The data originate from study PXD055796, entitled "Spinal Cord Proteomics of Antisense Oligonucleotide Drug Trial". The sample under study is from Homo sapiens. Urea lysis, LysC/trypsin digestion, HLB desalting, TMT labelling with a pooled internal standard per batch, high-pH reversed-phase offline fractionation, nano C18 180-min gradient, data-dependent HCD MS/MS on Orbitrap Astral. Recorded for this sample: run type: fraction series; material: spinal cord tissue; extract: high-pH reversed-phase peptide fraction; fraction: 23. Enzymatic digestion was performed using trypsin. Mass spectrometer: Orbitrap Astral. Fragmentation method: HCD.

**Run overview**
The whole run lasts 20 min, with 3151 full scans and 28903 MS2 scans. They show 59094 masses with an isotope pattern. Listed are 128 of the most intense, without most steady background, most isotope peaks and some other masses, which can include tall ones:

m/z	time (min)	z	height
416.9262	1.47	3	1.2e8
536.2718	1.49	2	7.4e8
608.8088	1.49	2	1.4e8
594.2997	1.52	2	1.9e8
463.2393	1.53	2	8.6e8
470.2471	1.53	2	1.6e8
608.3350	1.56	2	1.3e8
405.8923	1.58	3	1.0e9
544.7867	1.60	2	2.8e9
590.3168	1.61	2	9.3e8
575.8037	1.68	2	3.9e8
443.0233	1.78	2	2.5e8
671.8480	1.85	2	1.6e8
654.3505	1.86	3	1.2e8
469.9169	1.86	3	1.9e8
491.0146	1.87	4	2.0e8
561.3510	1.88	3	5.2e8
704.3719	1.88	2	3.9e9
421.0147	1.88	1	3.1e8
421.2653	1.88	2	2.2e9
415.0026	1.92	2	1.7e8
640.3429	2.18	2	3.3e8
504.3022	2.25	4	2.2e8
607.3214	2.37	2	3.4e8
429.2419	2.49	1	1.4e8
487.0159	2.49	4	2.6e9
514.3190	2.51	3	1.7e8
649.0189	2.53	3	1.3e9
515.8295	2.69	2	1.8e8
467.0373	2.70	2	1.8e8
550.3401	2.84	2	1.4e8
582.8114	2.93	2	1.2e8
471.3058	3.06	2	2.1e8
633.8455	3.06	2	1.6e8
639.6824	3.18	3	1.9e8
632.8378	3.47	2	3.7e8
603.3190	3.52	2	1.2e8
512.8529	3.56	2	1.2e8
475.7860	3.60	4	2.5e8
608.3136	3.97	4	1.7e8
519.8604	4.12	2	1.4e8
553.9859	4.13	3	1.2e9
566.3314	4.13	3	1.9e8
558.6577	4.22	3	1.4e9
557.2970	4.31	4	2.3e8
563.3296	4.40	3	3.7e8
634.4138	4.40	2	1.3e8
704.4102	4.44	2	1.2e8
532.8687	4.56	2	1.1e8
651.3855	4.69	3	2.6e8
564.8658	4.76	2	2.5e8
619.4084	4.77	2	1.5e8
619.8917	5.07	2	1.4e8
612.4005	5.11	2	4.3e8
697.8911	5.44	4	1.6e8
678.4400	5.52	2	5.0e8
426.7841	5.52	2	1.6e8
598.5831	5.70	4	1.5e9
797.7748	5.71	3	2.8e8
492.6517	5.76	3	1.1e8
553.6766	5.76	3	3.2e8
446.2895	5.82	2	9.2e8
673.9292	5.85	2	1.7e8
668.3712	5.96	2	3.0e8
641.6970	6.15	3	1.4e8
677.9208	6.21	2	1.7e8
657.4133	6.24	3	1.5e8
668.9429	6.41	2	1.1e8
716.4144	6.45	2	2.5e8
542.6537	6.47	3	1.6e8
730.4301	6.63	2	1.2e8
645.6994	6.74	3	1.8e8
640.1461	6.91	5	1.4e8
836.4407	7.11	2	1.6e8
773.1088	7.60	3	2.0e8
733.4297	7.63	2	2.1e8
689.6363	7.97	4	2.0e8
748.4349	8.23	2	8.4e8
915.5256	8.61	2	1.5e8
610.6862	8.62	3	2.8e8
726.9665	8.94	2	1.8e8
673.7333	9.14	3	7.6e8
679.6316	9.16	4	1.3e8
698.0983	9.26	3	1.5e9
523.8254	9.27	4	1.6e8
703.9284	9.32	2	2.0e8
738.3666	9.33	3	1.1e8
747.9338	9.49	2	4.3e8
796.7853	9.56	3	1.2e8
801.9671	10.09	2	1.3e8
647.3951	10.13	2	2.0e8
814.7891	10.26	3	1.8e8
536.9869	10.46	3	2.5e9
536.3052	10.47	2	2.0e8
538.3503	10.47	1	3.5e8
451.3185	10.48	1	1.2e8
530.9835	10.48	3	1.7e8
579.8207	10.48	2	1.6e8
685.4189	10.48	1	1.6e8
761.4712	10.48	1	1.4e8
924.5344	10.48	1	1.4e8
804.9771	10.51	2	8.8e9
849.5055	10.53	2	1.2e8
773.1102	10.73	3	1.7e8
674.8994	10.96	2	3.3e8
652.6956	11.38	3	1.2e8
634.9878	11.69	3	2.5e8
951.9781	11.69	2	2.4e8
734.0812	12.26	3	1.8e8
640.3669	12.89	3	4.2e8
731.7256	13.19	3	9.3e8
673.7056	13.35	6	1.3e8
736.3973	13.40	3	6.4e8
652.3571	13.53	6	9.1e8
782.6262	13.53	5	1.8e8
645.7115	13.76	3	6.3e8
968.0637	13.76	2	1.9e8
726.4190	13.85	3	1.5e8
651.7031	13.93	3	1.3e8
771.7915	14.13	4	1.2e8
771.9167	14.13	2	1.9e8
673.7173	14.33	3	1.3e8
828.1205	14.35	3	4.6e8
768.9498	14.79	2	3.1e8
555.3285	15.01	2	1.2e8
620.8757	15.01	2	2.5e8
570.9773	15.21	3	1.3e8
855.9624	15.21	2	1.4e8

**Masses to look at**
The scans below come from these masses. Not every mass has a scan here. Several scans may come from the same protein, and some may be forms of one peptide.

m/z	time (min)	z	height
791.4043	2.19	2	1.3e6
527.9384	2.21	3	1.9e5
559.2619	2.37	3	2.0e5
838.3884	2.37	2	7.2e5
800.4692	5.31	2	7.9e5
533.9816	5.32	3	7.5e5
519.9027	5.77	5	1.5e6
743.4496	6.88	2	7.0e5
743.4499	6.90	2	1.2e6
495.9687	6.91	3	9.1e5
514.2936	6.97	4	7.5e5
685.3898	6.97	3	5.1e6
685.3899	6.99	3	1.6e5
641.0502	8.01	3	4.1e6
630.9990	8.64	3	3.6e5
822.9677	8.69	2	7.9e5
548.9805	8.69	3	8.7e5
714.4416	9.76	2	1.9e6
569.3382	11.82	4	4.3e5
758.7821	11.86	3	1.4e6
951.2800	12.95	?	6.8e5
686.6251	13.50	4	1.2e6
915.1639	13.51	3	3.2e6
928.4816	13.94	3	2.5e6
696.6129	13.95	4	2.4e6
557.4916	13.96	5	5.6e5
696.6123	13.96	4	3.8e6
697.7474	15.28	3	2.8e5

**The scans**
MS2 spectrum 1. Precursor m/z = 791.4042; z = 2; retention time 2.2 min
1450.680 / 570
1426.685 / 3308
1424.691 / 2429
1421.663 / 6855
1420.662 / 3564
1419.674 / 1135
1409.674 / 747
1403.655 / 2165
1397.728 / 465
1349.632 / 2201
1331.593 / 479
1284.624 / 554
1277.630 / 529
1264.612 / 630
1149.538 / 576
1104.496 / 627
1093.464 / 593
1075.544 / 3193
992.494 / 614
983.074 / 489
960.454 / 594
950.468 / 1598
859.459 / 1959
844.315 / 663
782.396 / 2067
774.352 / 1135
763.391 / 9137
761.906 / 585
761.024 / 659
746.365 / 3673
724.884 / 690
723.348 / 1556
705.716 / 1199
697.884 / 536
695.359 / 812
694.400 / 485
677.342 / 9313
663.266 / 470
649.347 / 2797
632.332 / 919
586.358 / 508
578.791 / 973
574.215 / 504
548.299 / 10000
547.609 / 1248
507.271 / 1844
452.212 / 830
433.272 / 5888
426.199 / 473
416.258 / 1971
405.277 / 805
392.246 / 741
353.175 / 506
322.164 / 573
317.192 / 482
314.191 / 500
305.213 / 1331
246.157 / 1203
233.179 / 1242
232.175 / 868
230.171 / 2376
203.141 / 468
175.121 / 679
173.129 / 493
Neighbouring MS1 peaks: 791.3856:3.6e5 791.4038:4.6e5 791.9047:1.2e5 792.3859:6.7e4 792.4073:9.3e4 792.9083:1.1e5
Ranked matches: {"(tmtpro)-SDSELNSEVAAR": "high"}
Labelled peaks: y1 = 175.121, y2 = 246.157, cleaved tag = 305.213, y3 = 317.192, b1 = 392.246, y4 = 416.258, b2 = 507.271, y6 = 632.332, b4 = 723.348, y7 = 746.365, precursor-18^2 = 782.396, y8 = 859.459, b6 = 950.468, y10 = 1075.544, b8-17 = 1149.538

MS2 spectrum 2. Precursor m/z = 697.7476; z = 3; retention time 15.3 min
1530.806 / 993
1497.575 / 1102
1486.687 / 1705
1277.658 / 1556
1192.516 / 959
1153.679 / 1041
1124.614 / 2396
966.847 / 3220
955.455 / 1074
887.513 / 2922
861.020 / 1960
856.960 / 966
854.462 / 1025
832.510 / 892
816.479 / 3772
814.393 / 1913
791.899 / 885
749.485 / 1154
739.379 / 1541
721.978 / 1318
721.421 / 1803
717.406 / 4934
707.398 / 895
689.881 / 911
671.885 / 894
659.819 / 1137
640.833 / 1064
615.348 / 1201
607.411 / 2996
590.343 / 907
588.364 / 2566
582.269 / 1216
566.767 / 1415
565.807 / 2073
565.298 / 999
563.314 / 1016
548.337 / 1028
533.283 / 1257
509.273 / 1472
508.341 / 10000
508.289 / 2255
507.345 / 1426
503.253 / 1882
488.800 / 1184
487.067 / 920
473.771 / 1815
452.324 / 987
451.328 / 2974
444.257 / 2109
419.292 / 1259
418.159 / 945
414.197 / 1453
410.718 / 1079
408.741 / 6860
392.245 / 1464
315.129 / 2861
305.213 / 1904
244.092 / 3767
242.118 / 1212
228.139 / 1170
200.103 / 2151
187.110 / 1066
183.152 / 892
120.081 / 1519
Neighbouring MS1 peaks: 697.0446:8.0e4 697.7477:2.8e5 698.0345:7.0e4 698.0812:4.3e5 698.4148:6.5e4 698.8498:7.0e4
Ranked matches: {"(tmtpro)-SPVEVAQDVLAAVGK(tmtpro)": "high"}
Labelled peaks: cleaved tag = 305.213, int(AQD) = 315.129, b1 = 392.245, int(VAQD) = 414.197, y2 = 508.341, b3 = 588.364, y3 = 607.411, b4 = 717.406, y5 = 749.485, b5 = 816.479, b6 = 887.513

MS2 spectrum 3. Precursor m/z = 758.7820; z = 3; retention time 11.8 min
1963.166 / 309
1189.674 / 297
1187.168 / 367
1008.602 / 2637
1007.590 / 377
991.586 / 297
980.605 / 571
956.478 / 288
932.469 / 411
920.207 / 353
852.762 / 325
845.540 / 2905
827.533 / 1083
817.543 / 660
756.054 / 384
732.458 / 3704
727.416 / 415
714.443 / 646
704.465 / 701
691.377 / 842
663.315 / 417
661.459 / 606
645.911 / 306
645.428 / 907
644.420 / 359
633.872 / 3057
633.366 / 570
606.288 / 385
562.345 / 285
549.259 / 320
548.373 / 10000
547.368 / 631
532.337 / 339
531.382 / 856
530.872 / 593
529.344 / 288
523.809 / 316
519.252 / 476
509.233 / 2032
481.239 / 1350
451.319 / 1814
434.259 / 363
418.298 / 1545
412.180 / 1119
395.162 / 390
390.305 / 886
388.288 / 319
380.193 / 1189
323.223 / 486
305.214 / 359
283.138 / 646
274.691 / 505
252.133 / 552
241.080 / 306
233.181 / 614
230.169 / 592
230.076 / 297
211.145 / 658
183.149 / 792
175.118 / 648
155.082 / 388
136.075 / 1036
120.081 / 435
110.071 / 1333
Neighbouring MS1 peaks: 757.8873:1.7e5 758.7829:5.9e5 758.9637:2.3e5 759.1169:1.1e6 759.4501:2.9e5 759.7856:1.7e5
Ranked matches: {"(tmtpro)-LINSLYPPGQEPIPK(tmtpro)": "high"}
Labelled peaks: imm(Y) = 136.075, int(PG) = 155.082, int(PI-28) = 183.149, int(PI) = 211.145, int(PPG) = 252.133, y2^2 = 274.691, int(PGQ) = 283.138, cleaved tag = 305.214, int(PPGQ) = 380.193, a1 = 390.305, int(PGQE) = 412.180, b1 = 418.298, y1 = 451.319, int(PPGQE) = 509.233, b2 = 531.382, y2 = 548.373, int(PPGQEP) = 606.288, y9^2 = 633.872, b3 = 645.428, y3 = 661.459, a4 = 704.465, b4-18 = 714.443, b4 = 732.458, a5 = 817.543, b5-18 = 827.533, b5 = 845.540, a6 = 980.605, b6-17 = 991.586, b6 = 1008.602

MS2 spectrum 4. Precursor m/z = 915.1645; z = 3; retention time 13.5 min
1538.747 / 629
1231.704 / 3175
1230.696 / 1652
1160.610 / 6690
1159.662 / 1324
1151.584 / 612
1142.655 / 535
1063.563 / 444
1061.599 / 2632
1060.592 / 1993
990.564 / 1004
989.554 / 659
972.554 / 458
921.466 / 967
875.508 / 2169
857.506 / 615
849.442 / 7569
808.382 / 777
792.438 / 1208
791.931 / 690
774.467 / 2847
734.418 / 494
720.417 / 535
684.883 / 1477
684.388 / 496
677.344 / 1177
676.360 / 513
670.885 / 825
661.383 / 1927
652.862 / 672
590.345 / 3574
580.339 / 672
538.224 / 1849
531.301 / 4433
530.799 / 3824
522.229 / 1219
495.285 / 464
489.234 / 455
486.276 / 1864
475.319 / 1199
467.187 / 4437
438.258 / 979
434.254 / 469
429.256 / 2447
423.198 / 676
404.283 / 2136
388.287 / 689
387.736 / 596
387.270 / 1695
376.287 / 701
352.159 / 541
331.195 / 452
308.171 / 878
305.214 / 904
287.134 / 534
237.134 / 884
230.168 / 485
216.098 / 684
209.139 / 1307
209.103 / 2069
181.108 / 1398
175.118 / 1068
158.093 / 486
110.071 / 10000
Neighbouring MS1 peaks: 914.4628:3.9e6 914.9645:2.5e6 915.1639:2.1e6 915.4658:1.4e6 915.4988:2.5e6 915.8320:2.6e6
Ranked matches: {"(tmtpro)-EGADMLMVK(tmtpro)PGMPYLDIVR": "high"}
Labelled peaks: y1-17 = 158.093, y1 = 175.118, cleaved tag = 305.214, y3 = 387.270, b1 = 434.254, y7^2 = 438.258, b4 = 677.344, b9^2 = 792.438, b5 = 808.382, y7 = 875.508, b6 = 921.466, y9 = 1063.563, b8 = 1151.584, y10 = 1160.610

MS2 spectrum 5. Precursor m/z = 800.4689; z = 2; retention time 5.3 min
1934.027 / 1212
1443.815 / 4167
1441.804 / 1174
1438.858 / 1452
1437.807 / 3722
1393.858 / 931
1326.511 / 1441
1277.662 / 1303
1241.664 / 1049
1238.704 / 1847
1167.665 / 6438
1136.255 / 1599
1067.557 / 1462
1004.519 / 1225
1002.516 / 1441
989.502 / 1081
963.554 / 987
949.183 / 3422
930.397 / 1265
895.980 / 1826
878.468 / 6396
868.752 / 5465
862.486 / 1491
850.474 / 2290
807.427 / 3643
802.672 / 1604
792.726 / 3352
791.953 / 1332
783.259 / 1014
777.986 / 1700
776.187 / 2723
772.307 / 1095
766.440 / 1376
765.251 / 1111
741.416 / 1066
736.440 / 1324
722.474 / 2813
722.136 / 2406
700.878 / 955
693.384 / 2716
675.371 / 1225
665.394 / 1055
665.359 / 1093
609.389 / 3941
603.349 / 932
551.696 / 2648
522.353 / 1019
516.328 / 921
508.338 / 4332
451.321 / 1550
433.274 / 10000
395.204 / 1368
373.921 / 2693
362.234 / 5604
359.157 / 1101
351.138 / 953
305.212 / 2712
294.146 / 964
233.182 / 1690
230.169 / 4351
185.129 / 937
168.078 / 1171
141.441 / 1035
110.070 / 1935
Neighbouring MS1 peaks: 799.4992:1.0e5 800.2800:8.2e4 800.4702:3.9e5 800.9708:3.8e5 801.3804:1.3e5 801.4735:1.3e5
Ranked matches: {"(tmtpro)-GAPYNALTGK(tmtpro)": "high"}
Labelled peaks: cleaved tag = 305.212, b1 = 362.234, b2 = 433.274, y1 = 451.321, y2 = 508.338, y3 = 609.389, a4 = 665.394, b4-18 = 675.371, b4 = 693.384, y4 = 722.474, precursor-17^2 = 791.953, b5 = 807.427, a6 = 850.474, b6 = 878.468, y8 = 1167.665, y9 = 1238.704

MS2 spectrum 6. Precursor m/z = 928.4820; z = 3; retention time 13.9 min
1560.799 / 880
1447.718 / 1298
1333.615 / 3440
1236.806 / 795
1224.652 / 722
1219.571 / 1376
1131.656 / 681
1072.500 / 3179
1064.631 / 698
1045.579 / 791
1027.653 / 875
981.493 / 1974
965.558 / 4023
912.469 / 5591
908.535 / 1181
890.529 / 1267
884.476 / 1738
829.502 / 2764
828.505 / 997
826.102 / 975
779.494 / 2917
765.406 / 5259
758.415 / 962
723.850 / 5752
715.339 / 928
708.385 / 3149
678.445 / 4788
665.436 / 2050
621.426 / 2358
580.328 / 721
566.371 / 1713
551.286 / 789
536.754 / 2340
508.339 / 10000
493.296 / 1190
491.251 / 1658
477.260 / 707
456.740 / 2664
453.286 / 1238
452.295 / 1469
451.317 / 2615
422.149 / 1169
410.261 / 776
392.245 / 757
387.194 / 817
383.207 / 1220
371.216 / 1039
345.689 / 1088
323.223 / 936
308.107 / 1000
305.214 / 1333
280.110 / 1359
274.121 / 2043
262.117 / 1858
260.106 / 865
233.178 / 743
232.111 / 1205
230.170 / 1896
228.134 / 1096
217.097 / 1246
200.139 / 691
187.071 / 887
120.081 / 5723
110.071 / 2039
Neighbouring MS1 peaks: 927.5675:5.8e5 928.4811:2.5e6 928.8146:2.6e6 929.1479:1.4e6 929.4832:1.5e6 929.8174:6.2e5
Ranked matches: {"(tmtpro)-STSQGFC(cam)FNILC(cam)VGETGIGK(tmtpro)": "high"}
Labelled peaks: imm(F) = 120.081, int(GE) = 187.071, int(NI-28) = 200.139, int(NI) = 228.134, int(C(cam)V-28) = 232.111, int(C(cam)V) = 260.106, int(FN) = 262.117, int(LC(cam)) = 274.121, int(FC(cam)-28) = 280.110, cleaved tag = 305.214, int(FC(cam)) = 308.107, b1 = 392.245, int(C(cam)FN) = 422.149, y1 = 451.317, b2 = 493.296, y2 = 508.339, b3 = 580.328, y3 = 621.426, y4 = 678.445, b4 = 708.385, b5 = 765.406, y5 = 779.494, a6 = 884.476, y6-18 = 890.529, y6 = 908.535, b6 = 912.469, y7 = 965.558, y8 = 1064.631, b7 = 1072.500, b8 = 1219.571, y9 = 1224.652, b9 = 1333.615

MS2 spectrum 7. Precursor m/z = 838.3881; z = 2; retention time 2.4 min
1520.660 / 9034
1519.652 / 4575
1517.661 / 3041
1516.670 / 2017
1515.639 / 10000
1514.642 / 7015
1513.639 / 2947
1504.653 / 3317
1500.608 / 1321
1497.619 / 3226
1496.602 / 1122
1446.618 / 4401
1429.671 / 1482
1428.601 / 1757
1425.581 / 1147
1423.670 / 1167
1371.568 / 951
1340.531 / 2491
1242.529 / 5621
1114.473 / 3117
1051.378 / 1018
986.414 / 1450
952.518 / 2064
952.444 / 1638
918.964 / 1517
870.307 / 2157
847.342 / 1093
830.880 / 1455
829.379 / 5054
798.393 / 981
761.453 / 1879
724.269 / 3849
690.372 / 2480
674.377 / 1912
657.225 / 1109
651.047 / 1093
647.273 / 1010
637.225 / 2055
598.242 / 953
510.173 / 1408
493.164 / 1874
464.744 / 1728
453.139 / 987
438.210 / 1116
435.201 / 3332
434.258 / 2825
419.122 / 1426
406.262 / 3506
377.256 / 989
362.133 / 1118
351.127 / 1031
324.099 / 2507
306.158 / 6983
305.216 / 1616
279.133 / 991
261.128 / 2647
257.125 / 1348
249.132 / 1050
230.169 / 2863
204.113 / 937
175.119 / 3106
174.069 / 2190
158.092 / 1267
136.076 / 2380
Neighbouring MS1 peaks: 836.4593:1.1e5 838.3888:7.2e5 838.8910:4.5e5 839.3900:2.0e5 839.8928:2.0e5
Ranked matches: {"(tmtpro)-EQQVYC(cam)EEMR": "high"}
Labelled peaks: imm(Y) = 136.076, y1-17 = 158.092, y1 = 175.119, cleaved tag = 305.216, y2 = 306.158, a1 = 406.262, int(C(cam)EE) = 419.122, b1 = 434.258, y3 = 435.201, b3 = 690.372, y5 = 724.269, precursor-18^2 = 829.379, y6-17 = 870.307, b5 = 952.518, y7 = 986.414, y8 = 1114.473, y9 = 1242.529

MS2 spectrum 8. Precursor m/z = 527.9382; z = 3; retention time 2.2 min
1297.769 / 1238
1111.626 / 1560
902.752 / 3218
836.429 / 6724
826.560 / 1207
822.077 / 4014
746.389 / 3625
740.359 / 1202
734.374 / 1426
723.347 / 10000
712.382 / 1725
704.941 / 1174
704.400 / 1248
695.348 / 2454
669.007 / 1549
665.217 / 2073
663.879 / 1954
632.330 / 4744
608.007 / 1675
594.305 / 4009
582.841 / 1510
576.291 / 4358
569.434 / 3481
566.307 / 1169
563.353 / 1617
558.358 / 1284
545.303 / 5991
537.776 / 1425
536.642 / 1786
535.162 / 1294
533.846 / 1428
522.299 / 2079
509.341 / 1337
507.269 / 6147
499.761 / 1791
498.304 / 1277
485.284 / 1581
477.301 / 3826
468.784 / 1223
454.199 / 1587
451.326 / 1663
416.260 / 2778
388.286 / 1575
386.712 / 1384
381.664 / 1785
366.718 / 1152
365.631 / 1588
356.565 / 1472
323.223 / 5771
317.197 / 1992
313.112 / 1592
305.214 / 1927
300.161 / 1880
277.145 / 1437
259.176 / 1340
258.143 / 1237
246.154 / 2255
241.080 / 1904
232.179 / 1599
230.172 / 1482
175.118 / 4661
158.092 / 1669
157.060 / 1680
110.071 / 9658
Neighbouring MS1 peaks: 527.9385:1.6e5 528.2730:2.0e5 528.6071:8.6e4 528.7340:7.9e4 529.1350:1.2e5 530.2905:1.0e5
The same neutral mass as scan 1, at another charge and at about the same time. Shared peaks include that scan's b2, b4, y1, y2, y3, y4 and y6.
Ranked matches: {"(tmtpro)-SDSELNSEVAAR": "high"}
Labelled peaks: y1-17 = 158.092, y1 = 175.118, y2 = 246.154, cleaved tag = 305.214, y3 = 317.197, y4 = 416.260, b2 = 507.269, y5 = 545.303, a3 = 566.307, b3-18 = 576.291, b3 = 594.305, y6 = 632.330, a4 = 695.348, b4 = 723.347, b5 = 836.429

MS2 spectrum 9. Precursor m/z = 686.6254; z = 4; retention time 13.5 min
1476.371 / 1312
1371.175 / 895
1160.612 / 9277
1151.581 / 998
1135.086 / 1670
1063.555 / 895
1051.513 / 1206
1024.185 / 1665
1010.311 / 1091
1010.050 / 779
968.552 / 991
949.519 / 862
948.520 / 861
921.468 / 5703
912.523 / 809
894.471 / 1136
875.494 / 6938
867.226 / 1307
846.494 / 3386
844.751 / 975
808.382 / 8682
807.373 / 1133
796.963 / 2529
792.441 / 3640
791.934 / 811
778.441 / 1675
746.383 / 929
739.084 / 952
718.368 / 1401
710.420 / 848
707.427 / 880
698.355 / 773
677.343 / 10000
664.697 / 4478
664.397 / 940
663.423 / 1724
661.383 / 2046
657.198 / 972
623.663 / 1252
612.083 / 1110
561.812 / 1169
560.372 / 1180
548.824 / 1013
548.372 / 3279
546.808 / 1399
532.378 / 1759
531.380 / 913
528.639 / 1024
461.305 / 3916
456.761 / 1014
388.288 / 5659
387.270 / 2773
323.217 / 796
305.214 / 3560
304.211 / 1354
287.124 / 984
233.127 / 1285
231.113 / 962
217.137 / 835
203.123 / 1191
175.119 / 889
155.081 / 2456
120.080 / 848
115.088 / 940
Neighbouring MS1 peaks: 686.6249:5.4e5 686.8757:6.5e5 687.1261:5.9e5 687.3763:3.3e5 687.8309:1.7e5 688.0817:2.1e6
Same neutral mass as scan 4, at another charge and at about the same time. Shared peaks include that scan's b6, b8, b9^2, y1, y3, y7, y9 and y10.
Ranked matches: {"(tmtpro)-EGADMLMVK(tmtpro)PGMPYLDIVR": "high"}
Labelled peaks: int(PG) = 155.081, y1 = 175.119, cleaved tag = 305.214, y3 = 387.270, int(VK(tmtpro)) = 532.378, b4 = 677.343, y6 = 778.441, b9^2 = 792.441, y11^2 = 796.963, b5 = 808.382, y12^2 = 846.494, y7 = 875.494, b6 = 921.468, y14^2 = 968.552, y9 = 1063.555, b8 = 1151.581, y10 = 1160.612

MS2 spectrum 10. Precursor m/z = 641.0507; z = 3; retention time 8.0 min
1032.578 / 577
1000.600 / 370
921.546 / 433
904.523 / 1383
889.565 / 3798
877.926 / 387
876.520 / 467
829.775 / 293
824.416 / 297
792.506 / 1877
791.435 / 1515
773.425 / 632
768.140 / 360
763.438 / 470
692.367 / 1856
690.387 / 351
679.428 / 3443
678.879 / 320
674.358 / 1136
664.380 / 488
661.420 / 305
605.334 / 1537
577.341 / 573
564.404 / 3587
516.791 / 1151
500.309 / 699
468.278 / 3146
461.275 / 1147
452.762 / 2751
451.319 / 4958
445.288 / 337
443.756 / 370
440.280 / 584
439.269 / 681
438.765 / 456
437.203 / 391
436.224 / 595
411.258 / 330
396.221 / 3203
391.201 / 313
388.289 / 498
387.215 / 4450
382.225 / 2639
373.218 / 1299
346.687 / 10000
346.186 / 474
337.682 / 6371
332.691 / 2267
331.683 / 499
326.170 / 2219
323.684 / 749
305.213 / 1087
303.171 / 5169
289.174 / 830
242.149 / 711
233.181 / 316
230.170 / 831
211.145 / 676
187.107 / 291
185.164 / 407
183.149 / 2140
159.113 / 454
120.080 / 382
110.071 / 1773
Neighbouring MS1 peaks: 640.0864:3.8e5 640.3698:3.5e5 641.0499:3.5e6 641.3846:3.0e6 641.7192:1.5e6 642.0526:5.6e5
Ranked matches: {"(tmtpro)-YHSVLQPLDIK(tmtpro)": "high"}
Labelled peaks: imm(H) = 110.071, int(SV-28) = 159.113, int(PL-28) = 183.149, int(SV) = 187.107, int(PL) = 211.145, int(LQ) = 242.149, b2^2 = 303.171, cleaved tag = 305.213, int(PLD) = 326.170, b3-18^2 = 337.682, b3^2 = 346.687, b4-18^2 = 387.215, b4^2 = 396.221, a1 = 440.280, b5-18^2 = 443.756, y5^2 = 445.288, y1 = 451.319, b5^2 = 452.762, b1 = 468.278, y6-18^2 = 500.309, b6^2 = 516.791, y2 = 564.404, a2 = 577.341, b2 = 605.334, y3-18 = 661.420, b3-18 = 674.358, y3 = 679.428, b3 = 692.367, a4 = 763.438, b4-18 = 773.425, b4 = 791.435, y4 = 792.506, a5 = 876.520, y5 = 889.565, b5 = 904.523, y6-17 = 1000.600, b6 = 1032.578

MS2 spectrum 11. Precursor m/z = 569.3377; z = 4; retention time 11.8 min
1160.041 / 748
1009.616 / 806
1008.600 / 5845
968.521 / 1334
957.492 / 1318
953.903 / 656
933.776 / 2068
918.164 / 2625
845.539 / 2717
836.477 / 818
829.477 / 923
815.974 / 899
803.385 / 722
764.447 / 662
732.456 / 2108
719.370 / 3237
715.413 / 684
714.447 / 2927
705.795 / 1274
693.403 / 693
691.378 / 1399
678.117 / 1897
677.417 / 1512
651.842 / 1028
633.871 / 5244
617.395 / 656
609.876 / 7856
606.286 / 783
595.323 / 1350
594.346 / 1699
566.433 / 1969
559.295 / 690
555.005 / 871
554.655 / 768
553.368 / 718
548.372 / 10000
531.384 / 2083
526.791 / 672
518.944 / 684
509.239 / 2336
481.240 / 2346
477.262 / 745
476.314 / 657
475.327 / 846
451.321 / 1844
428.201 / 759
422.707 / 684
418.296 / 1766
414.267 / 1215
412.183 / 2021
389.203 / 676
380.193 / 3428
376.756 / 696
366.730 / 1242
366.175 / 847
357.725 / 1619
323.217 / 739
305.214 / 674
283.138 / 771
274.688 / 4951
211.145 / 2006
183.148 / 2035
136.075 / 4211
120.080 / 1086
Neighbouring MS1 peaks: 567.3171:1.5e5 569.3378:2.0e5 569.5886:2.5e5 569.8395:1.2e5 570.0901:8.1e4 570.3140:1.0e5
Same neutral mass as scan 3, in a different charge state and at about the same time. Recurring here: that scan's b2, b4, b5, b6, y1, y2, y2^2 and y9^2.
Ranked matches: {"(tmtpro)-LINSLYPPGQEPIPK(tmtpro)": "high"}
Labelled peaks: imm(Y) = 136.075, y2^2 = 274.688, int(PGQ) = 283.138, cleaved tag = 305.214, int(PPGQ) = 380.193, int(PGQE) = 412.183, b1 = 418.296, y1 = 451.321, b2 = 531.384, y2 = 548.372, int(PPGQEP) = 606.286, y9^2 = 633.871, b4-18 = 714.447, y10^2 = 715.413, b4 = 732.456, b5 = 845.539, b6 = 1008.600

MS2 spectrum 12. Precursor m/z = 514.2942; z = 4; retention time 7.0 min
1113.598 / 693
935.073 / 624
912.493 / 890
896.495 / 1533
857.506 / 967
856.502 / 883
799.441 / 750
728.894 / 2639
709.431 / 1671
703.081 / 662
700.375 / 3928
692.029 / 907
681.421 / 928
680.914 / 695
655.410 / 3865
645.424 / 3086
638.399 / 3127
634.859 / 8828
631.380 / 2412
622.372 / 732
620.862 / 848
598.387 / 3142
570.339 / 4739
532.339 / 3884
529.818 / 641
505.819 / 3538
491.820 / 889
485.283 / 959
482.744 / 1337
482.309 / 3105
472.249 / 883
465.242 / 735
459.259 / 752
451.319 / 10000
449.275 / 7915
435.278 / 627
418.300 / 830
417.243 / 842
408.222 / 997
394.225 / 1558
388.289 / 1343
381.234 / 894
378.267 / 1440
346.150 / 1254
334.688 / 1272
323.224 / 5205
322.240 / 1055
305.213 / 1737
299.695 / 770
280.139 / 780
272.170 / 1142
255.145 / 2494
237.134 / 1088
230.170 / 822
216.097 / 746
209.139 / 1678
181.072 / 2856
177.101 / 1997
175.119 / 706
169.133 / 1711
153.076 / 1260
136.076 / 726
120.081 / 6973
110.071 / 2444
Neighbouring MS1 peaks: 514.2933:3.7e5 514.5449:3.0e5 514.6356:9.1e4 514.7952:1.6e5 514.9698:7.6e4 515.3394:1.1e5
Ranked matches: {"(tmtpro)-C(cam)K(tmtpro)LEEMGFK(tmtpro)": "high"}
Labelled peaks: imm(F) = 120.081, y2^2 = 299.695, cleaved tag = 305.213, b2^2 = 449.275, y1 = 451.319, b1 = 465.242, b3^2 = 505.819, b4^2 = 570.339, y2 = 598.387, b5^2 = 634.859, y3 = 655.410, b6^2 = 700.375, b7^2 = 728.894
Probable co-eluting peptide: (tmtpro)-LNIPVSQVNPR (3+, m/z 514.31): y1 = 175.119, y2 = 272.170, y4 = 485.283, b2 = 532.339, b3 = 645.424, y7 = 799.441, y8 = 896.495

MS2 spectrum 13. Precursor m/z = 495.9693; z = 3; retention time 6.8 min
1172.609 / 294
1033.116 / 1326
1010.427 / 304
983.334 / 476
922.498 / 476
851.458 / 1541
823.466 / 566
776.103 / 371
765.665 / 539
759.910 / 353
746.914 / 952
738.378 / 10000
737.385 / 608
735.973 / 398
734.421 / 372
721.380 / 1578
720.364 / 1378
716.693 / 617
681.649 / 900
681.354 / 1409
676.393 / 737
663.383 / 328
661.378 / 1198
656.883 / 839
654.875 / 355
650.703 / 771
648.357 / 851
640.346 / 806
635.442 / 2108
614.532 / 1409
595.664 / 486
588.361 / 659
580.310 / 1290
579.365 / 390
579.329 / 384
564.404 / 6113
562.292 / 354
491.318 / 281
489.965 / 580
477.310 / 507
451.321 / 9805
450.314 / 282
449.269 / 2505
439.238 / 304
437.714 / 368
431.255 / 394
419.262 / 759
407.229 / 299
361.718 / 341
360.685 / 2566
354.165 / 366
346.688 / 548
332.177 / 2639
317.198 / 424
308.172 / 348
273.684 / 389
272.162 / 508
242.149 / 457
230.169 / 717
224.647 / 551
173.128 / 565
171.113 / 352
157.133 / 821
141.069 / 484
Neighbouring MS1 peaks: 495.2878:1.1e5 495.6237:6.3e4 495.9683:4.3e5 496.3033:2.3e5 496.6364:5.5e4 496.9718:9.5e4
Ranked matches: {"(tmtpro)-GSMTGLALK(tmtpro)": "high"}
Labelled peaks: int(GL) = 171.113, int(GLA) = 242.149, int(TGL) = 272.162, b2-18 = 431.255, b2 = 449.269, y1 = 451.321, precursor-18^3 = 489.965, b3-18 = 562.292, y2 = 564.404, b3 = 580.310, y3 = 635.442, b4 = 681.354, b5-18 = 720.364, b5 = 738.378, a6 = 823.466, b6 = 851.458, b7 = 922.498

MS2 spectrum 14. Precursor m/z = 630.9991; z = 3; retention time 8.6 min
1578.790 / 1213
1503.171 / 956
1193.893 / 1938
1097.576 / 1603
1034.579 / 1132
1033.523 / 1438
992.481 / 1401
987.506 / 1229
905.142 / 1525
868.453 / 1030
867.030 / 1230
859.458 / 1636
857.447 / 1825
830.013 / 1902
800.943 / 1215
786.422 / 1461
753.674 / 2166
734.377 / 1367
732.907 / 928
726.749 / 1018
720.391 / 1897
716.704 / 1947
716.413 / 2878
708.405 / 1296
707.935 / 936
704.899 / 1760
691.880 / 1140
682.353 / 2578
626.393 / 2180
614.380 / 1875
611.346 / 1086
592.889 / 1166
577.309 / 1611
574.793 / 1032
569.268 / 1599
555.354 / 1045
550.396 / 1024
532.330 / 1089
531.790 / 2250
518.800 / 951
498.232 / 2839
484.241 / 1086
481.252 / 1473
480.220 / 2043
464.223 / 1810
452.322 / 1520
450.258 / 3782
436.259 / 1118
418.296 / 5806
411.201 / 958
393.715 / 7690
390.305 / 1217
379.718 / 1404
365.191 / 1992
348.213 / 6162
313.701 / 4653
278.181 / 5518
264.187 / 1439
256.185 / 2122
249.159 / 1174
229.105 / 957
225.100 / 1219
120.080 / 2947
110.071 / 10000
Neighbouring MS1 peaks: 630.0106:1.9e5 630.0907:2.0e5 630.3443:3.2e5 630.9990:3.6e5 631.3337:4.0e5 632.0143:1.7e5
Ranked matches: {"(tmtpro)-IHAC(cam)LYFIAPTGHS": "high"}
Labelled peaks: imm(H) = 110.071, imm(F) = 120.080, y2-18 = 225.100, b2^2 = 278.181, b3^2 = 313.701, a1 = 390.305, b4^2 = 393.715, b1 = 418.296, b5^2 = 450.258, y5-18 = 480.220, y5 = 498.232, b6^2 = 531.790, b2 = 555.354, y6 = 569.268, b3 = 626.393, y7 = 682.353, b4 = 786.422, y9 = 992.481

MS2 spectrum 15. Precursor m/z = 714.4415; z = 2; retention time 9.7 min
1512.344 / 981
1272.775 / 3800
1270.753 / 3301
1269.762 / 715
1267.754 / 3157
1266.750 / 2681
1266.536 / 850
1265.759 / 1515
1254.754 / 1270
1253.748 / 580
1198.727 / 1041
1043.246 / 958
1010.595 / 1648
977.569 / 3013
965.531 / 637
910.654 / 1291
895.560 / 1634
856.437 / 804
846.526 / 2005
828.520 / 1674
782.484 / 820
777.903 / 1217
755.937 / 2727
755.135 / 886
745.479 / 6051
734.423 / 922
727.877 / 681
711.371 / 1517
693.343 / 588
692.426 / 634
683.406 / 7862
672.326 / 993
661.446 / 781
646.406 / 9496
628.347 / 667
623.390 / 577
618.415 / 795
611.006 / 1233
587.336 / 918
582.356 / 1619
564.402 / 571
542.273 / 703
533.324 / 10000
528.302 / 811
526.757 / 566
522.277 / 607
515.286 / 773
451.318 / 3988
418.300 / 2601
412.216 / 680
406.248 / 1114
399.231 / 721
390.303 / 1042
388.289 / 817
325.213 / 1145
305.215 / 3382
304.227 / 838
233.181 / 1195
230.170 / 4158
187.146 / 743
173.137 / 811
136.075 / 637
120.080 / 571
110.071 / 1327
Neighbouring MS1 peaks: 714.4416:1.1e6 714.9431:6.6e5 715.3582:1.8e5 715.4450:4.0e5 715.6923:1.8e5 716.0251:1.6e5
Ranked matches: {"(tmtpro)-LDLVTMK(tmtpro)": "high"}
Labelled peaks: cleaved tag = 305.215, a1 = 390.303, b1 = 418.300, y1 = 451.318, b2 = 533.324, y2 = 582.356, a3 = 618.415, b3 = 646.406, y3 = 683.406, b4 = 745.479, y4 = 782.484, b5-18 = 828.520, b5 = 846.526, y5 = 895.560, b6 = 977.569, y6 = 1010.595

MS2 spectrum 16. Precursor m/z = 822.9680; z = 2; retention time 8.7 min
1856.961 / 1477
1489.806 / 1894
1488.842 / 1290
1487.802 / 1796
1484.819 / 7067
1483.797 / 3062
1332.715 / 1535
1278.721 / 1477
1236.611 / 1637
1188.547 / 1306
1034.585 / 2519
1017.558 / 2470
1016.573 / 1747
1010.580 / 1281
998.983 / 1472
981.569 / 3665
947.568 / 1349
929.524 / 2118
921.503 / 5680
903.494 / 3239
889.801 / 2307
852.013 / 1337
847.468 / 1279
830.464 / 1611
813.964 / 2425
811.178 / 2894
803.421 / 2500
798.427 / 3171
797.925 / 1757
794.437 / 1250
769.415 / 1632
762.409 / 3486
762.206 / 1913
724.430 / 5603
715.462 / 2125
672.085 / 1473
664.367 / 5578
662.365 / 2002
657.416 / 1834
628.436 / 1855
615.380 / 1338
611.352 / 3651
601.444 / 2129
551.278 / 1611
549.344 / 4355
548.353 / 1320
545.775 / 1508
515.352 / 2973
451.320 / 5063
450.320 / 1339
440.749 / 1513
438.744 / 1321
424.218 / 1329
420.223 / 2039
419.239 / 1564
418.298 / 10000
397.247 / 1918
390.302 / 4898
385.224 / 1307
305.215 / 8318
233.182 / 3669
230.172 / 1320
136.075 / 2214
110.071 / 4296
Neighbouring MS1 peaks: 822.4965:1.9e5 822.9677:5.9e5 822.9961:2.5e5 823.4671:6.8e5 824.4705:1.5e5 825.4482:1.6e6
Ranked matches: {"(tmtpro)-LMDGTVLC(cam)K(tmtpro)": "high"}
Labelled peaks: cleaved tag = 305.215, a1 = 390.302, b1 = 418.298, y1 = 451.320, b2 = 549.344, y2 = 611.352, b3 = 664.367, y3 = 724.430, precursor-18^2 = 813.964, b6-18 = 903.494, b6 = 921.503, y6 = 981.569, b7-18 = 1016.573, b7 = 1034.585

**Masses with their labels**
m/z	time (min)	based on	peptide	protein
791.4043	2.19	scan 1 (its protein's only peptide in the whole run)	(tmtpro)-SDSELNSEVAAR	CYBRD1 (rests on one peptide)
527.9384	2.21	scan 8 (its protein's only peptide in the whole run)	(tmtpro)-SDSELNSEVAAR	CYBRD1 (rests on one peptide)
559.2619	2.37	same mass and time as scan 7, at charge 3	(tmtpro)-EQQVYC(cam)EEMR	MFN2
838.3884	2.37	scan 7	(tmtpro)-EQQVYC(cam)EEMR	MFN2
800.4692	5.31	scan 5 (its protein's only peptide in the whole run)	(tmtpro)-GAPYNALTGK(tmtpro)	NENF (rests on one peptide)
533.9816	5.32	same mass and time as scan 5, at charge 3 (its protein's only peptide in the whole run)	(tmtpro)-GAPYNALTGK(tmtpro)	NENF (rests on one peptide)
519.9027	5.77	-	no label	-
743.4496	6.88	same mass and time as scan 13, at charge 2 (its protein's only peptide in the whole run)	(tmtpro)-GSMTGLALK(tmtpro)	MATN2 (rests on one peptide)
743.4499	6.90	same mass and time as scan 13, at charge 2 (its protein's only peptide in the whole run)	(tmtpro)-GSMTGLALK(tmtpro)	MATN2 (rests on one peptide)
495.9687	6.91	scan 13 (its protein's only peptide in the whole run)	(tmtpro)-GSMTGLALK(tmtpro)	MATN2 (rests on one peptide)
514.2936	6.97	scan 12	(tmtpro)-C(cam)K(tmtpro)LEEMGFK(tmtpro)	SEPTIN11 (or a close relative)
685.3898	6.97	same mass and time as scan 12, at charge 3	(tmtpro)-C(cam)K(tmtpro)LEEMGFK(tmtpro)	SEPTIN11 (or a close relative)
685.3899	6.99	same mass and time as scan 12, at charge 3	(tmtpro)-C(cam)K(tmtpro)LEEMGFK(tmtpro)	SEPTIN11 (or a close relative)
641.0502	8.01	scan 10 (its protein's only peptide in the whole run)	(tmtpro)-YHSVLQPLDIK(tmtpro)	DAO (rests on one peptide)
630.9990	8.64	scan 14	(tmtpro)-IHAC(cam)LYFIAPTGHS	SEPTIN11
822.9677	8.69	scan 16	(tmtpro)-LMDGTVLC(cam)K(tmtpro)	TAGLN3
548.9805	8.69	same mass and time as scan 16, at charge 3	(tmtpro)-LMDGTVLC(cam)K(tmtpro)	TAGLN3
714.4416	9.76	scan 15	(tmtpro)-LDLVTMK(tmtpro)	SEPTIN11 (or a close relative)
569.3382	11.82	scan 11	(tmtpro)-LINSLYPPGQEPIPK(tmtpro)	TAGLN3
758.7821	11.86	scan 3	(tmtpro)-LINSLYPPGQEPIPK(tmtpro)	TAGLN3
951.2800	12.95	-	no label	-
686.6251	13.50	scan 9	(tmtpro)-EGADMLMVK(tmtpro)PGMPYLDIVR	ALAD
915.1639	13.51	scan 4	(tmtpro)-EGADMLMVK(tmtpro)PGMPYLDIVR	ALAD
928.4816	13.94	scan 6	(tmtpro)-STSQGFC(cam)FNILC(cam)VGETGIGK(tmtpro)	SEPTIN11
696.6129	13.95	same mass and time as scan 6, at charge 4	(tmtpro)-STSQGFC(cam)FNILC(cam)VGETGIGK(tmtpro)	SEPTIN11
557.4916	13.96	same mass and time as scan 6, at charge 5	(tmtpro)-STSQGFC(cam)FNILC(cam)VGETGIGK(tmtpro)	SEPTIN11
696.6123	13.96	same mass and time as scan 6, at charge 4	(tmtpro)-STSQGFC(cam)FNILC(cam)VGETGIGK(tmtpro)	SEPTIN11
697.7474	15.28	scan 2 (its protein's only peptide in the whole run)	(tmtpro)-SPVEVAQDVLAAVGK(tmtpro)	DHRS7B (rests on one peptide)

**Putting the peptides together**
- Scans 3, 11 and 16: 2 peptides of Transgelin-3 (TAGLN3, Q9UI15). These scans cover residues 56-79 of its 199 residues.
- Scans 6, 12, 14 and 15: 4 peptides of Septin-11 (SEPTIN11, Q9NVA2). These scans cover residues 35-54, 147-160, 164-170 and 300-308 of its 429 residues. 2 of the peptides could also come from a close relative.